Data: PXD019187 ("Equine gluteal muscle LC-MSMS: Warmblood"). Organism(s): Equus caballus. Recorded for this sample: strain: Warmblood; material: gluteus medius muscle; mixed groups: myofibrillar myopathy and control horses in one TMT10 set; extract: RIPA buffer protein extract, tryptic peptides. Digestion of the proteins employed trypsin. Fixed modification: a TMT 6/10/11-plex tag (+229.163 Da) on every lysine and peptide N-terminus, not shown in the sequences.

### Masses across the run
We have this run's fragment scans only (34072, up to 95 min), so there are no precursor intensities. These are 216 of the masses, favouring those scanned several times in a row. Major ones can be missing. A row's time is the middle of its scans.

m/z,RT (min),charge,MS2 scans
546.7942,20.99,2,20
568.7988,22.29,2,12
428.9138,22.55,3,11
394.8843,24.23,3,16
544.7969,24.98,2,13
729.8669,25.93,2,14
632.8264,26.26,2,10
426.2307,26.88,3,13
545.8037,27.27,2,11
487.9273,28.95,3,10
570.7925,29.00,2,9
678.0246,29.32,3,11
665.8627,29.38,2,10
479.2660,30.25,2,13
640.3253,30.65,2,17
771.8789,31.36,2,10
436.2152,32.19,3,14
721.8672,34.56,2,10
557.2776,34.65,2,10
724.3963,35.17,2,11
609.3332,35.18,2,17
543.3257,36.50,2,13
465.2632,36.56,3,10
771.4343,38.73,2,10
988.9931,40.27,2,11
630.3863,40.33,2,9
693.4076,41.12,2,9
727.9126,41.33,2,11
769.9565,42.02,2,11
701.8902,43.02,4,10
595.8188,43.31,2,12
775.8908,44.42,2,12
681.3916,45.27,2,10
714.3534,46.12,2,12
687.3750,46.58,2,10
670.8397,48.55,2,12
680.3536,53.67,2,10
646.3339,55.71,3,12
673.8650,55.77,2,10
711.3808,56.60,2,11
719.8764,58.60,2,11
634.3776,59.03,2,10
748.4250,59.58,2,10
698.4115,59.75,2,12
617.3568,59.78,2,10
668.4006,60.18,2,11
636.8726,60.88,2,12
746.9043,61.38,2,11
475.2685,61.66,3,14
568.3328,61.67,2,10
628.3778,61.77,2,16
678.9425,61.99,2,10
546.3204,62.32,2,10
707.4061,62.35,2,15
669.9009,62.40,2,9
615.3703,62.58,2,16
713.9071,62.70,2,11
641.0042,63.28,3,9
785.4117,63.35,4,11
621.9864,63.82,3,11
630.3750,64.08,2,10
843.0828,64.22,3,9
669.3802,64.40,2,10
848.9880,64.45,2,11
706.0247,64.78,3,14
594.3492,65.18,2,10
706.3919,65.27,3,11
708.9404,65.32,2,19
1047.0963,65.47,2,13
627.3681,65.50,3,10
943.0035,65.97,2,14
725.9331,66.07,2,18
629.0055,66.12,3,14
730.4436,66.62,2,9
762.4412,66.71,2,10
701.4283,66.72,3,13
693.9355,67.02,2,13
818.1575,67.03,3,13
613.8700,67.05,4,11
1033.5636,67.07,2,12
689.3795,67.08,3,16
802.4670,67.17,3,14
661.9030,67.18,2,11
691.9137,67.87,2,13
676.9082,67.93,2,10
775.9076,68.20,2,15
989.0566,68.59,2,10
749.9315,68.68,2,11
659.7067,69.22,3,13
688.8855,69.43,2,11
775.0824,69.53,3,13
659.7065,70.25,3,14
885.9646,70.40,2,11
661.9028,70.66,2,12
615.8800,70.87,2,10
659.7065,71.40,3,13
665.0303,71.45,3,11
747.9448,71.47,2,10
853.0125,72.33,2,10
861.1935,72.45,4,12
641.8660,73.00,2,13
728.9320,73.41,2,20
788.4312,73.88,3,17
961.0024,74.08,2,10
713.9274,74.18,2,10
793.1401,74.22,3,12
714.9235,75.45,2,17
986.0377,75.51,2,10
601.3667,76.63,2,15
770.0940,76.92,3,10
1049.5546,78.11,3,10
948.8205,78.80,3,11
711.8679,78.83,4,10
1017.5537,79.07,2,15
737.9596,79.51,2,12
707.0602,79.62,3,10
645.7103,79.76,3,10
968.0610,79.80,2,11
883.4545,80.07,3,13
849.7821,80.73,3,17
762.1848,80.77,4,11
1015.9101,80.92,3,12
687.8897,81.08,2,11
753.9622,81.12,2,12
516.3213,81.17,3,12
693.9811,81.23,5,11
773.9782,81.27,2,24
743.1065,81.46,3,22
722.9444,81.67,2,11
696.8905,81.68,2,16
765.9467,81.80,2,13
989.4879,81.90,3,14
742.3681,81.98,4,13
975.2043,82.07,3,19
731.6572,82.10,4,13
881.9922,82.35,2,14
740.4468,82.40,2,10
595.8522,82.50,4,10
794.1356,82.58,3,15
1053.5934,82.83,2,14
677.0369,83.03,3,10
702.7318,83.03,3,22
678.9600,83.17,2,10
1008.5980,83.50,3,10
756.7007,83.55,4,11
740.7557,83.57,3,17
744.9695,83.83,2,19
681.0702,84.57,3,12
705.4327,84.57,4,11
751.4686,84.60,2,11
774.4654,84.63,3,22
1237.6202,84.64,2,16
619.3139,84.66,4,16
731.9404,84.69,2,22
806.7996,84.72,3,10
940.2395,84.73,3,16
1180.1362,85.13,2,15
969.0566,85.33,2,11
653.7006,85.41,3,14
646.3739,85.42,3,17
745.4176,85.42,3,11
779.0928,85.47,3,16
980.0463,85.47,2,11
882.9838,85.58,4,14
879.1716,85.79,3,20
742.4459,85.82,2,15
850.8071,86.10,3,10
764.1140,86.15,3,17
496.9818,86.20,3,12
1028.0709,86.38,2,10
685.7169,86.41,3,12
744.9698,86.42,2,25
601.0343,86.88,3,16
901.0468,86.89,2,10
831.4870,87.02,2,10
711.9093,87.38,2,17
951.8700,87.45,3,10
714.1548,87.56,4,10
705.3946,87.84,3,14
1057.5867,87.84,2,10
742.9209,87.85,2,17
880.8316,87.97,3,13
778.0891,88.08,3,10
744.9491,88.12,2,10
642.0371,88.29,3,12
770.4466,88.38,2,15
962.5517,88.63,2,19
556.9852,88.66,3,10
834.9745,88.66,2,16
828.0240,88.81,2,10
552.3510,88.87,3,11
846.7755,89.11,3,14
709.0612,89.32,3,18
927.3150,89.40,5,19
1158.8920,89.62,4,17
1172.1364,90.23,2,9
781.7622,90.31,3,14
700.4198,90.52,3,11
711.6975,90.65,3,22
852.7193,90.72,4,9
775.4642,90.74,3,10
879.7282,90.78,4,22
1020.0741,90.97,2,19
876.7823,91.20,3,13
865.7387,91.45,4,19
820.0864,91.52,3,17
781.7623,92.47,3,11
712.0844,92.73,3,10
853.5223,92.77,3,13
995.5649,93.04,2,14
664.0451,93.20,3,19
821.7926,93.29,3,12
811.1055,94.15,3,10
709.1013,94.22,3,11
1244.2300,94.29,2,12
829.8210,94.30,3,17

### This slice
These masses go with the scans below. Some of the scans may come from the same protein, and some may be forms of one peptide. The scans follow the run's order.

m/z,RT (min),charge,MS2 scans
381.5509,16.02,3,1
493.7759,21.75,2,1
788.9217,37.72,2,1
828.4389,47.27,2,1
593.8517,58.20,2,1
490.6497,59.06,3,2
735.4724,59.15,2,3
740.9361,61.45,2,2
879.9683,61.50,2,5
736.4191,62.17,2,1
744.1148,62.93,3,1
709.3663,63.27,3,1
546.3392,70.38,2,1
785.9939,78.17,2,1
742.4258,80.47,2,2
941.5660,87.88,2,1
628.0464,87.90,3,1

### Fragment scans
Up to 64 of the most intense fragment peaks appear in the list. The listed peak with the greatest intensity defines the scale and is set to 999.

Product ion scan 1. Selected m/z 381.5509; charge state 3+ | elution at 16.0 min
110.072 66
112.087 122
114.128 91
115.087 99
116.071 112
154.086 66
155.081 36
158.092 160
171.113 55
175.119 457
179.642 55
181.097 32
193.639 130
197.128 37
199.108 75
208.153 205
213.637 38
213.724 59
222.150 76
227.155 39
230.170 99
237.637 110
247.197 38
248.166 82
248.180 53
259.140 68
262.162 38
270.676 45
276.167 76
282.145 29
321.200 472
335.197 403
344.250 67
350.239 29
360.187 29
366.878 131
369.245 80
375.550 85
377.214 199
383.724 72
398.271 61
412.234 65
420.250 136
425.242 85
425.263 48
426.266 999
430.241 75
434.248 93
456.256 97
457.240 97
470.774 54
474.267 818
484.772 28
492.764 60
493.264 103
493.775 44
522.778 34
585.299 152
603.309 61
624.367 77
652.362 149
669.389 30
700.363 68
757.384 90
Top hit: RGPEPTTR - 0.99
Peak identities:
m/z 175.119: y1+
m/z 276.167: y2+
m/z 377.214: y3+
m/z 474.267: y4+
m/z 237.637: y4++
m/z 603.309: y5+
m/z 700.363: y6+
m/z 757.384: y7+
m/z 193.639: b1++
m/z 222.150: b2++
m/z 270.676: b3++
m/z 669.389: b4+
m/z 335.197: b4++
m/z 383.724: b5++
m/z 434.248: b6++
m/z 484.772: b7++
m/z 158.092: y1-NH3+
m/z 259.140: y2-NH3+
m/z 360.187: y3-NH3+
m/z 456.256: y4-H2O+
m/z 457.240: y4-NH3+
m/z 585.299: y5-H2O+
m/z 426.266: b2-NH3+
m/z 213.637: b2-NH3++
m/z 262.162: b3-NH3++
m/z 652.362: b4-NH3+
m/z 425.242: b6-H2O++
m/z 375.550: precursor-H2O+++
m/z 155.081: internal GP
m/z 171.113: internal PT-CO
m/z 181.097: internal PT-H2O
m/z 199.108: internal PT
m/z 112.087: imm(R-NH3)
m/z 230.170: whole tag

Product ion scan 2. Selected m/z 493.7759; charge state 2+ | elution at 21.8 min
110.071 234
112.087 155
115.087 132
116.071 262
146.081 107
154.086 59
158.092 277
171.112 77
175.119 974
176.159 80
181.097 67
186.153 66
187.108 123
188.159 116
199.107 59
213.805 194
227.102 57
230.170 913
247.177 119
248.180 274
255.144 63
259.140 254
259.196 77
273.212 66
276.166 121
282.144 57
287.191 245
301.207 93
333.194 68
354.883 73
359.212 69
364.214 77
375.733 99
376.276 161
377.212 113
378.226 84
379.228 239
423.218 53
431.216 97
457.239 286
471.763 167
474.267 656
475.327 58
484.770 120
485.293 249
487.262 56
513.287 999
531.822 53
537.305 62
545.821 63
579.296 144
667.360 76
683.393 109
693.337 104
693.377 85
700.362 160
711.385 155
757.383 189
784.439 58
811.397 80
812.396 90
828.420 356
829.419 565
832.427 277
Relative to scan 1, the neutral mass is about 156.09 Da lighter. The peaks in common include scan 1's y1+, y2+, y3+, y4+ and y6+. Moved by the same mass: that scan's b4+ to 513.287 (b3+ here).
Top hit: GPEPTTR - 0.99
Peak identities:
m/z 175.119: y1+
m/z 276.166: y2+
m/z 377.212: y3+
m/z 474.267: y4+
m/z 700.362: y6+
m/z 287.191: b1+
m/z 513.287: b3+
m/z 711.385: b5+
m/z 158.092: y1-NH3+
m/z 259.140: y2-NH3+
m/z 457.239: y4-NH3+
m/z 693.377: b5-H2O+
m/z 259.196: a1+
m/z 485.293: a3+
m/z 683.393: a5+
m/z 484.770: precursor-H2O++
m/z 171.112: internal PT-CO
m/z 181.097: internal PT-H2O
m/z 199.107: internal PT
m/z 227.102: internal PE
m/z 112.087: imm(R-NH3)
m/z 230.170: whole tag

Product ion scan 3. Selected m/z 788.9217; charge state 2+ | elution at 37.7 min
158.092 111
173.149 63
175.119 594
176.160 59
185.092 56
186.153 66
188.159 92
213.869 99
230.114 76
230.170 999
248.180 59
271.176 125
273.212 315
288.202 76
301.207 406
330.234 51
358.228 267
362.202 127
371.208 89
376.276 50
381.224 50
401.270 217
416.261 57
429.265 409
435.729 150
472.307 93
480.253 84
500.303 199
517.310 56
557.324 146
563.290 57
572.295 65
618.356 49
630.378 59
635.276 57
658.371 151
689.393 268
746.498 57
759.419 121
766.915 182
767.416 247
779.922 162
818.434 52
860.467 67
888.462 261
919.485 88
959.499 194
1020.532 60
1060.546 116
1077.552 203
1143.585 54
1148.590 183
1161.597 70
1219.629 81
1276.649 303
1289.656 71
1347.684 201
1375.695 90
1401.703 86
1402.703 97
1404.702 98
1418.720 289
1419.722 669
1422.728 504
Top hit: AGAAGTTEATTQLR - 0.99
Peak identities:
m/z 175.119: y1+
m/z 288.202: y2+
m/z 416.261: y3+
m/z 517.310: y4+
m/z 618.356: y5+
m/z 689.393: y6+
m/z 818.434: y7+
m/z 919.485: y8+
m/z 1020.532: y9+
m/z 1077.552: y10+
m/z 1148.590: y11+
m/z 1219.629: y12+
m/z 1276.649: y13+
m/z 301.207: b1+
m/z 358.228: b2+
m/z 429.265: b3+
m/z 500.303: b4+
m/z 557.324: b5+
m/z 658.371: b6+
m/z 759.419: b7+
m/z 888.462: b8+
m/z 959.499: b9+
m/z 1060.546: b10+
m/z 1161.597: b11+
m/z 1289.656: b12+
m/z 158.092: y1-NH3+
m/z 271.176: y2-NH3+
m/z 1143.585: b11-H2O+
m/z 273.212: a1+
m/z 330.234: a2+
m/z 401.270: a3+
m/z 472.307: a4+
m/z 630.378: a6+
m/z 860.467: a8+
m/z 779.922: precursor-H2O++
m/z 230.114: internal TQ
m/z 230.170: whole tag

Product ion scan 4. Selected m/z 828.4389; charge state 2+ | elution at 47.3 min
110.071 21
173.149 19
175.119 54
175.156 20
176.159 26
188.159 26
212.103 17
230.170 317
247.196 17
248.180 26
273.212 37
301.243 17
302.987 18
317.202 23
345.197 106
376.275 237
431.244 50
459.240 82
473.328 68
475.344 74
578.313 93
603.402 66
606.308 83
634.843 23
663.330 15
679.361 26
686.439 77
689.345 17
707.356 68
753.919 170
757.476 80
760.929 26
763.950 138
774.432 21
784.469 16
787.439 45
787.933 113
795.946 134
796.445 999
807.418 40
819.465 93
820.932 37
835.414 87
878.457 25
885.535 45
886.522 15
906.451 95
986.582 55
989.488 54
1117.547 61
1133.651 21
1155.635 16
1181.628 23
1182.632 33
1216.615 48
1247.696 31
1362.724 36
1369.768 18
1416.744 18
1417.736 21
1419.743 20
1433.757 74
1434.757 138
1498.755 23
Top hit: DNFTQAM(+15.99)QVK - 0.99
Peak identities:
m/z 376.275: y1+
m/z 475.344: y2+
m/z 603.402: y3+
m/z 345.197: b1+
m/z 459.240: b2+
m/z 606.308: b3+
m/z 707.356: b4+
m/z 835.414: b5+
m/z 906.451: b6+
m/z 686.439: y4-CH4SO+
m/z 757.476: y5-CH4SO+
m/z 885.535: y6-CH4SO+
m/z 986.582: y7-CH4SO+
m/z 1133.651: y8-CH4SO+
m/z 1247.696: y9-CH4SO+
m/z 689.345: b4-H2O+
m/z 989.488: b7-CH4SO+
m/z 1117.547: b8-CH4SO+
m/z 1216.615: b9-CH4SO+
m/z 317.202: a1+
m/z 431.244: a2+
m/z 578.313: a3+
m/z 679.361: a4+
m/z 807.418: a5+
m/z 878.457: a6+
m/z 796.445: precursor-CH4SO++
m/z 230.170: whole tag

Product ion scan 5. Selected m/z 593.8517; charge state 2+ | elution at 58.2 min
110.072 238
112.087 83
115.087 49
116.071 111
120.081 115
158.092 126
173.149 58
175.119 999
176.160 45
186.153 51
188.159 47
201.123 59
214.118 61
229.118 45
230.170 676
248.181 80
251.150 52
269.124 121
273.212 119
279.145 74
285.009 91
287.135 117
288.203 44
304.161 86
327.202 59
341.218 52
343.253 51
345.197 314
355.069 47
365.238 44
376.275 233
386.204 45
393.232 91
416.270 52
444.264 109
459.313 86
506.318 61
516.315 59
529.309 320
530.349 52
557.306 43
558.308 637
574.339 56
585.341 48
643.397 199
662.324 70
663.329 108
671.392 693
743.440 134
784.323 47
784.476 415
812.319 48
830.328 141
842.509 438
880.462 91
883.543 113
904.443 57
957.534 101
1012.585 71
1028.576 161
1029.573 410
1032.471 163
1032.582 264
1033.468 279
Top hit: DVNILVER - 0.99
Peak identities:
m/z 175.119: y1+
m/z 304.161: y2+
m/z 516.315: y4+
m/z 743.440: y6+
m/z 842.509: y7+
m/z 345.197: b1+
m/z 444.264: b2+
m/z 558.308: b3+
m/z 671.392: b4+
m/z 784.476: b5+
m/z 883.543: b6+
m/z 1012.585: b7+
m/z 158.092: y1-NH3+
m/z 287.135: y2-NH3+
m/z 386.204: y3-NH3+
m/z 416.270: a2+
m/z 643.397: a4+
m/z 585.341: precursor-NH3++
m/z 201.123: internal VE-CO
m/z 214.118: internal VN
m/z 229.118: internal VE
m/z 327.202: internal VNI
m/z 341.218: internal NIL
m/z 112.087: imm(R-NH3)
m/z 230.170: whole tag

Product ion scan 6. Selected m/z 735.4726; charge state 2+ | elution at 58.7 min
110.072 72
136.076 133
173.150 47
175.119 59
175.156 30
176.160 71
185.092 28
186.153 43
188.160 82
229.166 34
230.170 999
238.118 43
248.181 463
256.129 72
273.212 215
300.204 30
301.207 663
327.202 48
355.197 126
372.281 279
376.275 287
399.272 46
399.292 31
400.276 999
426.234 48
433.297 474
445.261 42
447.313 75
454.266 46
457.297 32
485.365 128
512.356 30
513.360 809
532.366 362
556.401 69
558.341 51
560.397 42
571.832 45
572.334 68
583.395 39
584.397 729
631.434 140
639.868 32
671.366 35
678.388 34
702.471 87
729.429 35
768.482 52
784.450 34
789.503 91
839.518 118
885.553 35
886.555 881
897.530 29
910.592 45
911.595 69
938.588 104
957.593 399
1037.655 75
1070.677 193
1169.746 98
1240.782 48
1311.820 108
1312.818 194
Top hit: AVIAPSAVVGK - 0.99
Peak identities:
m/z 376.275: y1+
m/z 433.297: y2+
m/z 532.366: y3+
m/z 631.434: y4+
m/z 702.471: y5+
m/z 789.503: y6+
m/z 886.555: y7+
m/z 957.593: y8+
m/z 1070.677: y9+
m/z 1169.746: y10+
m/z 301.207: b1+
m/z 400.276: b2+
m/z 513.360: b3+
m/z 584.397: b4+
m/z 768.482: b6+
m/z 839.518: b7+
m/z 938.588: b8+
m/z 1037.655: b9+
m/z 273.212: a1+
m/z 372.281: a2+
m/z 485.365: a3+
m/z 556.401: a4+
m/z 910.592: a8+
m/z 185.092: internal PS
m/z 238.118: internal APS-H2O
m/z 256.129: internal APS
m/z 327.202: internal AVVG
m/z 355.197: internal PSAV
m/z 454.266: internal PSAVV
m/z 230.170: whole tag

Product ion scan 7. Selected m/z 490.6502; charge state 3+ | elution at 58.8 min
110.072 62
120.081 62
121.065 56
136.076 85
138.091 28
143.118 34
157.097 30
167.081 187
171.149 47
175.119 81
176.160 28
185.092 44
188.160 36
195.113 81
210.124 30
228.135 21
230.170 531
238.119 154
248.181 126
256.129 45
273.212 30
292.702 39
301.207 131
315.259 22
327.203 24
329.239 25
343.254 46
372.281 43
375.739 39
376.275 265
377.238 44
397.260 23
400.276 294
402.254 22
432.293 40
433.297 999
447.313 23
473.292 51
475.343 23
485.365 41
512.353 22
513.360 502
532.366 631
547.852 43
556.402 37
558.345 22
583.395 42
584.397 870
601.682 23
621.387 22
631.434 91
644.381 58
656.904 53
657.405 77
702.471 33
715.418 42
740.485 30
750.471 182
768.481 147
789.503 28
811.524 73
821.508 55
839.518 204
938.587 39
The same neutral mass as scan 6, in a different charge state and at about the same time. Recurring here: scan 6's b7+, b8+, y1+, y2+, y3+, y4+, y5+ and y6+.
Top hit: AVIAPSAVVGK - 0.99
Peak identities:
m/z 376.275: y1+
m/z 433.297: y2+
m/z 532.366: y3+
m/z 631.434: y4+
m/z 702.471: y5+
m/z 789.503: y6+
m/z 301.207: b1+
m/z 400.276: b2+
m/z 513.360: b3+
m/z 584.397: b4+
m/z 768.481: b6+
m/z 839.518: b7+
m/z 938.587: b8+
m/z 750.471: b6-H2O+
m/z 821.508: b7-H2O+
m/z 273.212: a1+
m/z 372.281: a2+
m/z 485.365: a3+
m/z 556.402: a4+
m/z 740.485: a6+
m/z 811.524: a7+
m/z 157.097: internal VG
m/z 167.081: internal PS-H2O
m/z 185.092: internal PS
m/z 238.119: internal APS-H2O
m/z 256.129: internal APS
m/z 327.203: internal AVVG
m/z 230.170: whole tag

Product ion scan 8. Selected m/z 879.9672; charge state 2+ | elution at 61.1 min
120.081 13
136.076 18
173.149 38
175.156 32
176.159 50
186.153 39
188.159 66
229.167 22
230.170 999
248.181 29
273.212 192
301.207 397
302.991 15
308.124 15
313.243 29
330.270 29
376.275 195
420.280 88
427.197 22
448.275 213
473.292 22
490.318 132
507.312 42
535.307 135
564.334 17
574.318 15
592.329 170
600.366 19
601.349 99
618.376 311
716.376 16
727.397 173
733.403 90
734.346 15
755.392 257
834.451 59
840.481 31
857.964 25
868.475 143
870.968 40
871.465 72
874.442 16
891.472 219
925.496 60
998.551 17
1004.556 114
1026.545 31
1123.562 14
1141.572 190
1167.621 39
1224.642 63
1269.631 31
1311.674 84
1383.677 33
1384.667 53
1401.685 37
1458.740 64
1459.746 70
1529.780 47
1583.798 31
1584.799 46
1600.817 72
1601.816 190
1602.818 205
Top hit: AFSGYLGTDQNK - 0.99
Peak identities:
m/z 376.275: y1+
m/z 490.318: y2+
m/z 618.376: y3+
m/z 733.403: y4+
m/z 834.451: y5+
m/z 891.472: y6+
m/z 1004.556: y7+
m/z 1167.621: y8+
m/z 1224.642: y9+
m/z 1311.674: y10+
m/z 1458.740: y11+
m/z 301.207: b1+
m/z 448.275: b2+
m/z 535.307: b3+
m/z 592.329: b4+
m/z 755.392: b5+
m/z 868.475: b6+
m/z 925.496: b7+
m/z 1026.545: b8+
m/z 1141.572: b9+
m/z 1269.631: b10+
m/z 1383.677: b11+
m/z 473.292: y2-NH3+
m/z 600.366: y3-H2O+
m/z 601.349: y3-NH3+
m/z 716.376: y4-NH3+
m/z 874.442: y6-NH3+
m/z 574.318: b4-H2O+
m/z 1123.562: b9-H2O+
m/z 273.212: a1+
m/z 420.280: a2+
m/z 507.312: a3+
m/z 564.334: a4+
m/z 727.397: a5+
m/z 840.481: a6+
m/z 998.551: a8+
m/z 870.968: precursor-H2O++
m/z 871.465: precursor-NH3++
m/z 308.124: internal SGY
m/z 120.081: imm(F)
m/z 136.076: imm(Y)
m/z 230.170: whole tag
m/z 1459.746: y11+ isotope

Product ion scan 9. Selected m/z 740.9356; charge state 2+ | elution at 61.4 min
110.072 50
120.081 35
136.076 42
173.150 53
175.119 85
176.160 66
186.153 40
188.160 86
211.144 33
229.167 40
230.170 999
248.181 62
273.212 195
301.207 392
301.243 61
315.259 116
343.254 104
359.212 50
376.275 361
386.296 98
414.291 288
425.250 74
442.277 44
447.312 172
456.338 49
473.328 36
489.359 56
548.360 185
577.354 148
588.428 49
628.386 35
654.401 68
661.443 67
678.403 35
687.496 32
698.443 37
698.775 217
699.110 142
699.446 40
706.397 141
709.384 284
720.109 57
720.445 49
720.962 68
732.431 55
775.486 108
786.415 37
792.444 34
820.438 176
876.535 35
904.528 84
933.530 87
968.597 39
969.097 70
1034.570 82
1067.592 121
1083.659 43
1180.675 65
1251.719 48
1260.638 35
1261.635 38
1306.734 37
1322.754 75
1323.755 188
Top hit: ALYENLTAK - 0.99
Peak identities:
m/z 376.275: y1+
m/z 447.312: y2+
m/z 548.360: y3+
m/z 661.443: y4+
m/z 775.486: y5+
m/z 904.528: y6+
m/z 1067.592: y7+
m/z 1180.675: y8+
m/z 301.207: b1+
m/z 414.291: b2+
m/z 577.354: b3+
m/z 706.397: b4+
m/z 820.438: b5+
m/z 933.530: b6+
m/z 1034.570: b7+
m/z 273.212: a1+
m/z 386.296: a2+
m/z 678.403: a4+
m/z 792.444: a5+
m/z 732.431: precursor-NH3++
m/z 136.076: imm(Y)
m/z 230.170: whole tag

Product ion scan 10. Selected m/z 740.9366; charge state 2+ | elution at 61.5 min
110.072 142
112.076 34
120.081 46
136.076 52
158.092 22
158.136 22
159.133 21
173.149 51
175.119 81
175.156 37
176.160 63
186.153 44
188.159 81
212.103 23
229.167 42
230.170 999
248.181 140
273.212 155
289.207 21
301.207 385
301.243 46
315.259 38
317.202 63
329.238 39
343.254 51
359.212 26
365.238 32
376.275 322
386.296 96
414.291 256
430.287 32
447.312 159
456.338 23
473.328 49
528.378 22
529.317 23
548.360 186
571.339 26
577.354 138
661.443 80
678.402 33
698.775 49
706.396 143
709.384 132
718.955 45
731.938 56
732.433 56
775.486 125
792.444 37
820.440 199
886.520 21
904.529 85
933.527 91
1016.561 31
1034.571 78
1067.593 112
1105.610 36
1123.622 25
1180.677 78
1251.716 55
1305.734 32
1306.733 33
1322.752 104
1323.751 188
Same precursor as scan 9 and at about the same time. The peaks in common include scan 9's y1+, y2+, y3+, y4+, y5+, y6+, y7+ and y8+.
Top hit: ALYENLTAK - 0.99
Peak identities:
m/z 376.275: y1+
m/z 447.312: y2+
m/z 548.360: y3+
m/z 661.443: y4+
m/z 775.486: y5+
m/z 904.529: y6+
m/z 1067.593: y7+
m/z 1180.677: y8+
m/z 301.207: b1+
m/z 414.291: b2+
m/z 577.354: b3+
m/z 706.396: b4+
m/z 820.440: b5+
m/z 933.527: b6+
m/z 1034.571: b7+
m/z 1105.610: b8+
m/z 430.287: y2-NH3+
m/z 886.520: y6-H2O+
m/z 1016.561: b7-H2O+
m/z 273.212: a1+
m/z 386.296: a2+
m/z 678.402: a4+
m/z 792.444: a5+
m/z 731.938: precursor-H2O++
m/z 732.433: precursor-NH3++
m/z 136.076: imm(Y)
m/z 230.170: whole tag

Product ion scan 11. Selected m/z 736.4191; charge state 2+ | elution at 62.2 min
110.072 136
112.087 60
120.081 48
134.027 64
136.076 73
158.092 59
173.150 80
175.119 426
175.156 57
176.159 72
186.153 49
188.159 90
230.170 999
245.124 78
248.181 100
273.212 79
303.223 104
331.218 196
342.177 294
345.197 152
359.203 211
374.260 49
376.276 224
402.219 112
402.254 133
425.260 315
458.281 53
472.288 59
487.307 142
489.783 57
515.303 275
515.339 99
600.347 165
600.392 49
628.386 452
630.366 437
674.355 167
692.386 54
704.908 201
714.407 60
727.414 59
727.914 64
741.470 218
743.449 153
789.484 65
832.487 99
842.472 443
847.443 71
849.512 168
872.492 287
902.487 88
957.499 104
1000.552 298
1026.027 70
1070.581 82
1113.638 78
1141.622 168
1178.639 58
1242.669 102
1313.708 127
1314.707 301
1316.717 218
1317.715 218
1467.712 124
Top hit: TALDLEQIPSR - 0.99
Peak identities:
m/z 175.119: y1+
m/z 359.203: y3+
m/z 472.288: y4+
m/z 600.347: y5+
m/z 842.472: y7+
m/z 957.499: y8+
m/z 1070.581: y9+
m/z 1141.622: y10+
m/z 331.218: b1+
m/z 402.254: b2+
m/z 515.339: b3+
m/z 630.366: b4+
m/z 743.449: b5+
m/z 872.492: b6+
m/z 1000.552: b7+
m/z 1113.638: b8+
m/z 158.092: y1-NH3+
m/z 245.124: y2-NH3+
m/z 342.177: y3-NH3+
m/z 303.223: a1+
m/z 374.260: a2+
m/z 727.414: precursor-H2O++
m/z 112.087: imm(R-NH3)
m/z 230.170: whole tag
m/z 727.914: precursor-H2O++ isotope

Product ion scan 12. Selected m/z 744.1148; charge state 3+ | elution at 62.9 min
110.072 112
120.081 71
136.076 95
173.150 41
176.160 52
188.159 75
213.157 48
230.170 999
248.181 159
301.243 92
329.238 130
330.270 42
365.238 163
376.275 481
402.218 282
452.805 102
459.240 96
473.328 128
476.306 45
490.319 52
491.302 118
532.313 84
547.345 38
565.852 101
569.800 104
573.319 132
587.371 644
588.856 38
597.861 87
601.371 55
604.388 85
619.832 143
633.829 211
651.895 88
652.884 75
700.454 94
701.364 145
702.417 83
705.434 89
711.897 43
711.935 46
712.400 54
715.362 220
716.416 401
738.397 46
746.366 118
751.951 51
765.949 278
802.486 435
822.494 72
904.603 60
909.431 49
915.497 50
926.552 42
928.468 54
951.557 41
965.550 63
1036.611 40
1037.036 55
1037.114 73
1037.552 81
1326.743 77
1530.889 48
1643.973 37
Top hit: VFAKPEATEVIPNK - 0.99
Peak identities:
m/z 376.275: y1+
m/z 490.319: y2+
m/z 587.371: y3+
m/z 700.454: y4+
m/z 1326.743: y10+
m/z 951.557: y13++
m/z 329.238: b1+
m/z 476.306: b2+
m/z 547.345: b3+
m/z 904.603: b4+
m/z 452.805: b4++
m/z 565.852: b6++
m/z 601.371: b7++
m/z 651.895: b8++
m/z 716.416: b9++
m/z 1530.889: b10+
m/z 765.949: b10++
m/z 1643.973: b11+
m/z 822.494: b11++
m/z 301.243: a1+
m/z 120.081: imm(F)
m/z 230.170: whole tag

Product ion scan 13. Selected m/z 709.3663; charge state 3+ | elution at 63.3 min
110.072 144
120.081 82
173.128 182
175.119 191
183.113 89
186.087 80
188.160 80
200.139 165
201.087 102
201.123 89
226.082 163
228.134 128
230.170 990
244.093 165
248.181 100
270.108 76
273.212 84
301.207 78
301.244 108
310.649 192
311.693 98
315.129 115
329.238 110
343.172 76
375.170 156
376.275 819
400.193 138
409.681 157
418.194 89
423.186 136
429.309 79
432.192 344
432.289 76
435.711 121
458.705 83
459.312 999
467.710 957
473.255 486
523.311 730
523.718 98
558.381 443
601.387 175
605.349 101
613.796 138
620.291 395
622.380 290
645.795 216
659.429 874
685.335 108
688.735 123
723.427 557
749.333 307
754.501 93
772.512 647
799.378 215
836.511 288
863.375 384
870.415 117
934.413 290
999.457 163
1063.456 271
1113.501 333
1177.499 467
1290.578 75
Top hit: AGDM(+15.99)ENAENILTVM(+15.99)K - 0.99
Peak identities:
m/z 376.275: y1+
m/z 523.311: y2+
m/z 622.380: y3+
m/z 311.693: y3++
m/z 723.427: y4+
m/z 836.511: y5+
m/z 301.207: b1+
m/z 473.255: b3+
m/z 620.291: b4+
m/z 749.333: b5+
m/z 863.375: b6+
m/z 934.413: b7+
m/z 1063.456: b8+
m/z 1177.499: b9+
m/z 1290.578: b10+
m/z 459.312: y2-CH4SO+
m/z 558.381: y3-CH4SO+
m/z 605.349: y3-NH3+
m/z 659.429: y4-CH4SO+
m/z 772.512: y5-CH4SO+
m/z 685.335: b5-CH4SO+
m/z 799.378: b6-CH4SO+
m/z 870.415: b7-CH4SO+
m/z 999.457: b8-CH4SO+
m/z 1113.501: b9-CH4SO+
m/z 273.212: a1+
m/z 315.129: internal ENA
m/z 230.170: whole tag

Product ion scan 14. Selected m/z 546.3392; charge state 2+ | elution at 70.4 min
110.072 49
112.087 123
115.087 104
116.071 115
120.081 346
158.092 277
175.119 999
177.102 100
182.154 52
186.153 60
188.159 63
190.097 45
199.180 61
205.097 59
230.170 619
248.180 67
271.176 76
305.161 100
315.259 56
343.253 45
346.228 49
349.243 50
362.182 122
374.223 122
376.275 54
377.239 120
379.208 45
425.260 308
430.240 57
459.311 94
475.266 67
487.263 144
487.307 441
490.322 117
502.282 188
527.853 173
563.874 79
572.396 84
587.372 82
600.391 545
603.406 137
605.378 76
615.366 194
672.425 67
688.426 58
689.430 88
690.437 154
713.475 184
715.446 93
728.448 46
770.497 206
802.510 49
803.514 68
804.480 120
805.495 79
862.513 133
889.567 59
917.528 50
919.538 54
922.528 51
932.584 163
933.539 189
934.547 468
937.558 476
Top hit: GSLILGFR - 0.99
Peak identities:
m/z 175.119: y1+
m/z 379.208: y3+
m/z 605.378: y5+
m/z 805.495: y7+
m/z 374.223: b2+
m/z 487.307: b3+
m/z 600.391: b4+
m/z 713.475: b5+
m/z 770.497: b6+
m/z 158.092: y1-NH3+
m/z 305.161: y2-NH3+
m/z 362.182: y3-NH3+
m/z 475.266: y4-NH3+
m/z 346.228: a2+
m/z 459.311: a3+
m/z 572.396: a4+
m/z 112.087: imm(R-NH3)
m/z 120.081: imm(F)
m/z 230.170: whole tag

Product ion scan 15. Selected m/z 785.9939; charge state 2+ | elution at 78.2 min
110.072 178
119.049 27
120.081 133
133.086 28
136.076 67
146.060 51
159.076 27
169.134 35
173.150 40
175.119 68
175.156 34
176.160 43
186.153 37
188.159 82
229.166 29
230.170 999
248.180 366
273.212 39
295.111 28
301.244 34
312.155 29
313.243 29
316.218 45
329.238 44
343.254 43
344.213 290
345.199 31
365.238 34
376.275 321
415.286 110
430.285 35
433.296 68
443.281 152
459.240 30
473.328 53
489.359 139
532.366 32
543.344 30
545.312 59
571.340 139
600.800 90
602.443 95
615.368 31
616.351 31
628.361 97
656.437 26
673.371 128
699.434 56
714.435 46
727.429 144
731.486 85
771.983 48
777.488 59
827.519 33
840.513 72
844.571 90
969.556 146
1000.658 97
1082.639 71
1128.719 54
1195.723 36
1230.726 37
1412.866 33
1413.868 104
Top hit: NVQGVIEILK - 0.99
Peak identities:
m/z 376.275: y1+
m/z 489.359: y2+
m/z 602.443: y3+
m/z 731.486: y4+
m/z 844.571: y5+
m/z 1000.658: y7+
m/z 1128.719: y8+
m/z 344.213: b1+
m/z 443.281: b2+
m/z 571.340: b3+
m/z 628.361: b4+
m/z 727.429: b5+
m/z 840.513: b6+
m/z 969.556: b7+
m/z 1082.639: b8+
m/z 1195.723: b9+
m/z 316.218: a1+
m/z 415.286: a2+
m/z 543.344: a3+
m/z 699.434: a5+
m/z 777.488: precursor-NH3++
m/z 230.170: whole tag

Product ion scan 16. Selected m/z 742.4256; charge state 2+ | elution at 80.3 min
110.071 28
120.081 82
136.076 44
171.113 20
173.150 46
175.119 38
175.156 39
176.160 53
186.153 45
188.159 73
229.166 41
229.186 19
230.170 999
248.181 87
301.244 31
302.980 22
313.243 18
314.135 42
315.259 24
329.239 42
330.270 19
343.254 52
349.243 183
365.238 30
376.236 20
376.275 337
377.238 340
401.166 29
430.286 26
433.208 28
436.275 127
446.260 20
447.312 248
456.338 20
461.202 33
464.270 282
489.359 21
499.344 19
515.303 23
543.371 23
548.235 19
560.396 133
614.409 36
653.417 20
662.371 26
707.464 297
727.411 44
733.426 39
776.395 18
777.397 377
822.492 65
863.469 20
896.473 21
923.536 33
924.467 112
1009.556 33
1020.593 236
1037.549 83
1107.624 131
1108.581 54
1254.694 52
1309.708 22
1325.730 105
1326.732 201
Top hit: FSPTDFLAK - 0.99
Peak identities:
m/z 376.275: y1+
m/z 447.312: y2+
m/z 560.396: y3+
m/z 707.464: y4+
m/z 822.492: y5+
m/z 923.536: y6+
m/z 1020.593: y7+
m/z 1107.624: y8+
m/z 377.238: b1+
m/z 464.270: b2+
m/z 662.371: b4+
m/z 777.397: b5+
m/z 924.467: b6+
m/z 1037.549: b7+
m/z 1108.581: b8+
m/z 430.286: y2-NH3+
m/z 543.371: y3-NH3+
m/z 446.260: b2-H2O+
m/z 349.243: a1+
m/z 436.275: a2+
m/z 896.473: a6+
m/z 1009.556: a7+
m/z 733.426: precursor-H2O++
m/z 314.135: internal PTD
m/z 401.166: internal SPTD
m/z 461.202: internal PTDF
m/z 120.081: imm(F)
m/z 230.170: whole tag

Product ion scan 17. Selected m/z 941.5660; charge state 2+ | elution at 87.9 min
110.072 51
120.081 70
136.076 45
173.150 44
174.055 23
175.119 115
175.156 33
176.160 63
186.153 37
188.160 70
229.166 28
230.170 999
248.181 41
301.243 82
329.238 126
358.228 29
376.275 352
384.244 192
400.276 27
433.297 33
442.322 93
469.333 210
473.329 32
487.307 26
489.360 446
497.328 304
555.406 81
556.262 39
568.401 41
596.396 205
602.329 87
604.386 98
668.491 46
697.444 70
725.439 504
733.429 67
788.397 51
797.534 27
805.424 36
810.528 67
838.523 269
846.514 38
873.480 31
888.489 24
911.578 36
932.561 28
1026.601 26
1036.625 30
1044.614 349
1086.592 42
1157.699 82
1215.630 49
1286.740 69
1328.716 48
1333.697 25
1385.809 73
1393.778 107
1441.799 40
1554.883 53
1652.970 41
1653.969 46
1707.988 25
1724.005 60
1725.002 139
Top hit: VGIPELIVQVRHHR - 0.90
Peak identities:
m/z 175.119: y1+
m/z 1044.614: y8+
m/z 1157.699: y9+
m/z 1286.740: y10+
m/z 329.238: b1+
m/z 596.396: b4+
m/z 725.439: b5+
m/z 838.523: b6+
m/z 301.243: a1+
m/z 568.401: a4+
m/z 697.444: a5+
m/z 810.528: a6+
m/z 932.561: precursor-H2O++
m/z 110.072: imm(H)
m/z 230.170: whole tag

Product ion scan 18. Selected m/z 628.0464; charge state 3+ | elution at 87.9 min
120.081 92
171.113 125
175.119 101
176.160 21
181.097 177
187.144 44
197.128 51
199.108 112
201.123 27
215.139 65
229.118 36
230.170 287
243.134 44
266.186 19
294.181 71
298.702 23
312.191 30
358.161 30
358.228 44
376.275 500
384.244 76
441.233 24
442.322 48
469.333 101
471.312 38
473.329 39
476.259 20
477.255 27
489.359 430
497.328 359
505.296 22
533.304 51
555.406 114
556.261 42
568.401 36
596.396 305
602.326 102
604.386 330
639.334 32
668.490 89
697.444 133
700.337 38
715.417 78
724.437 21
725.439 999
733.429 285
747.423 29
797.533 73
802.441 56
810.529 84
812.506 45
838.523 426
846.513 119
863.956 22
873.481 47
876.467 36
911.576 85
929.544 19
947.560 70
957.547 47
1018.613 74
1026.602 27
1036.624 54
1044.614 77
Same neutral mass as scan 17, at another charge and at about the same time. Shared peaks include that scan's b4+, b5+, b6+, y1+ and y8+.
Top hit: VGIPELIVQVRHHR - 0.90
Peak identities:
m/z 175.119: y1+
m/z 1044.614: y8+
m/z 596.396: b4+
m/z 725.439: b5+
m/z 838.523: b6+
m/z 568.401: a4+
m/z 697.444: a5+
m/z 810.529: a6+
m/z 230.170: whole tag

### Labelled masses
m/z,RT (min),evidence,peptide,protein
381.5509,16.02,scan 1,RGPEPTTR,NDUFB11
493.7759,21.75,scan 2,GPEPTTR,NDUFB11
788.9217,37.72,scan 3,AGAAGTTEATTQLR,BCAM
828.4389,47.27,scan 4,DNFTQAM(+15.99)QVK,LRPPRC
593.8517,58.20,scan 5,DVNILVER,LRPPRC
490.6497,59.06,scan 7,AVIAPSAVVGK,NDUFB11
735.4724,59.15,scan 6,AVIAPSAVVGK,NDUFB11
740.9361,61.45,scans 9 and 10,ALYENLTAK,LRPPRC
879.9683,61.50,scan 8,AFSGYLGTDQNK,ESD
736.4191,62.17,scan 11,TALDLEQIPSR,LRPPRC
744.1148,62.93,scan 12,VFAKPEATEVIPNK,BCAM
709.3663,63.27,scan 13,AGDM(+15.99)ENAENILTVM(+15.99)K,LRPPRC
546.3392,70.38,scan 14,GSLILGFR,LRPPRC
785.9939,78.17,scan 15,NVQGVIEILK,LRPPRC
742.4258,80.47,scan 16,FSPTDFLAK,LRPPRC
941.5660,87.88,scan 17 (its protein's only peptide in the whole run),VGIPELIVQVRHHR,ANO8 (rests on one peptide)
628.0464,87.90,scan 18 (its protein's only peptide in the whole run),VGIPELIVQVRHHR,ANO8 (rests on one peptide)

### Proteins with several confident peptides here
- Scans 1, 2, 6 and 7: 3 peptides of NADH dehydrogenase [ubiquinone] 1 beta subcomplex subunit 11, mitochondrial (NDUFB11, A0A9L0RT56). These scans cover residues 36-54 of its 183 residues.
- Scans 3 and 12: 2 peptides of Basal cell adhesion molecule (BCAM, A0A9L0SUV9). These scans cover residues 148-175 of its 647 residues.
- Scans 4, 5, 9, 10, 11, 13, 14, 15 and 16: 8 peptides of Leucine-rich PPR motif-containing protein, mitochondrial (LRPPRC, A0A9L0T6V8). These scans cover residues 180-188, 246-260, 455-464, 543-550, 642-649, 1081-1090, 1129-1139 and 1314-1322 of its 1369 residues.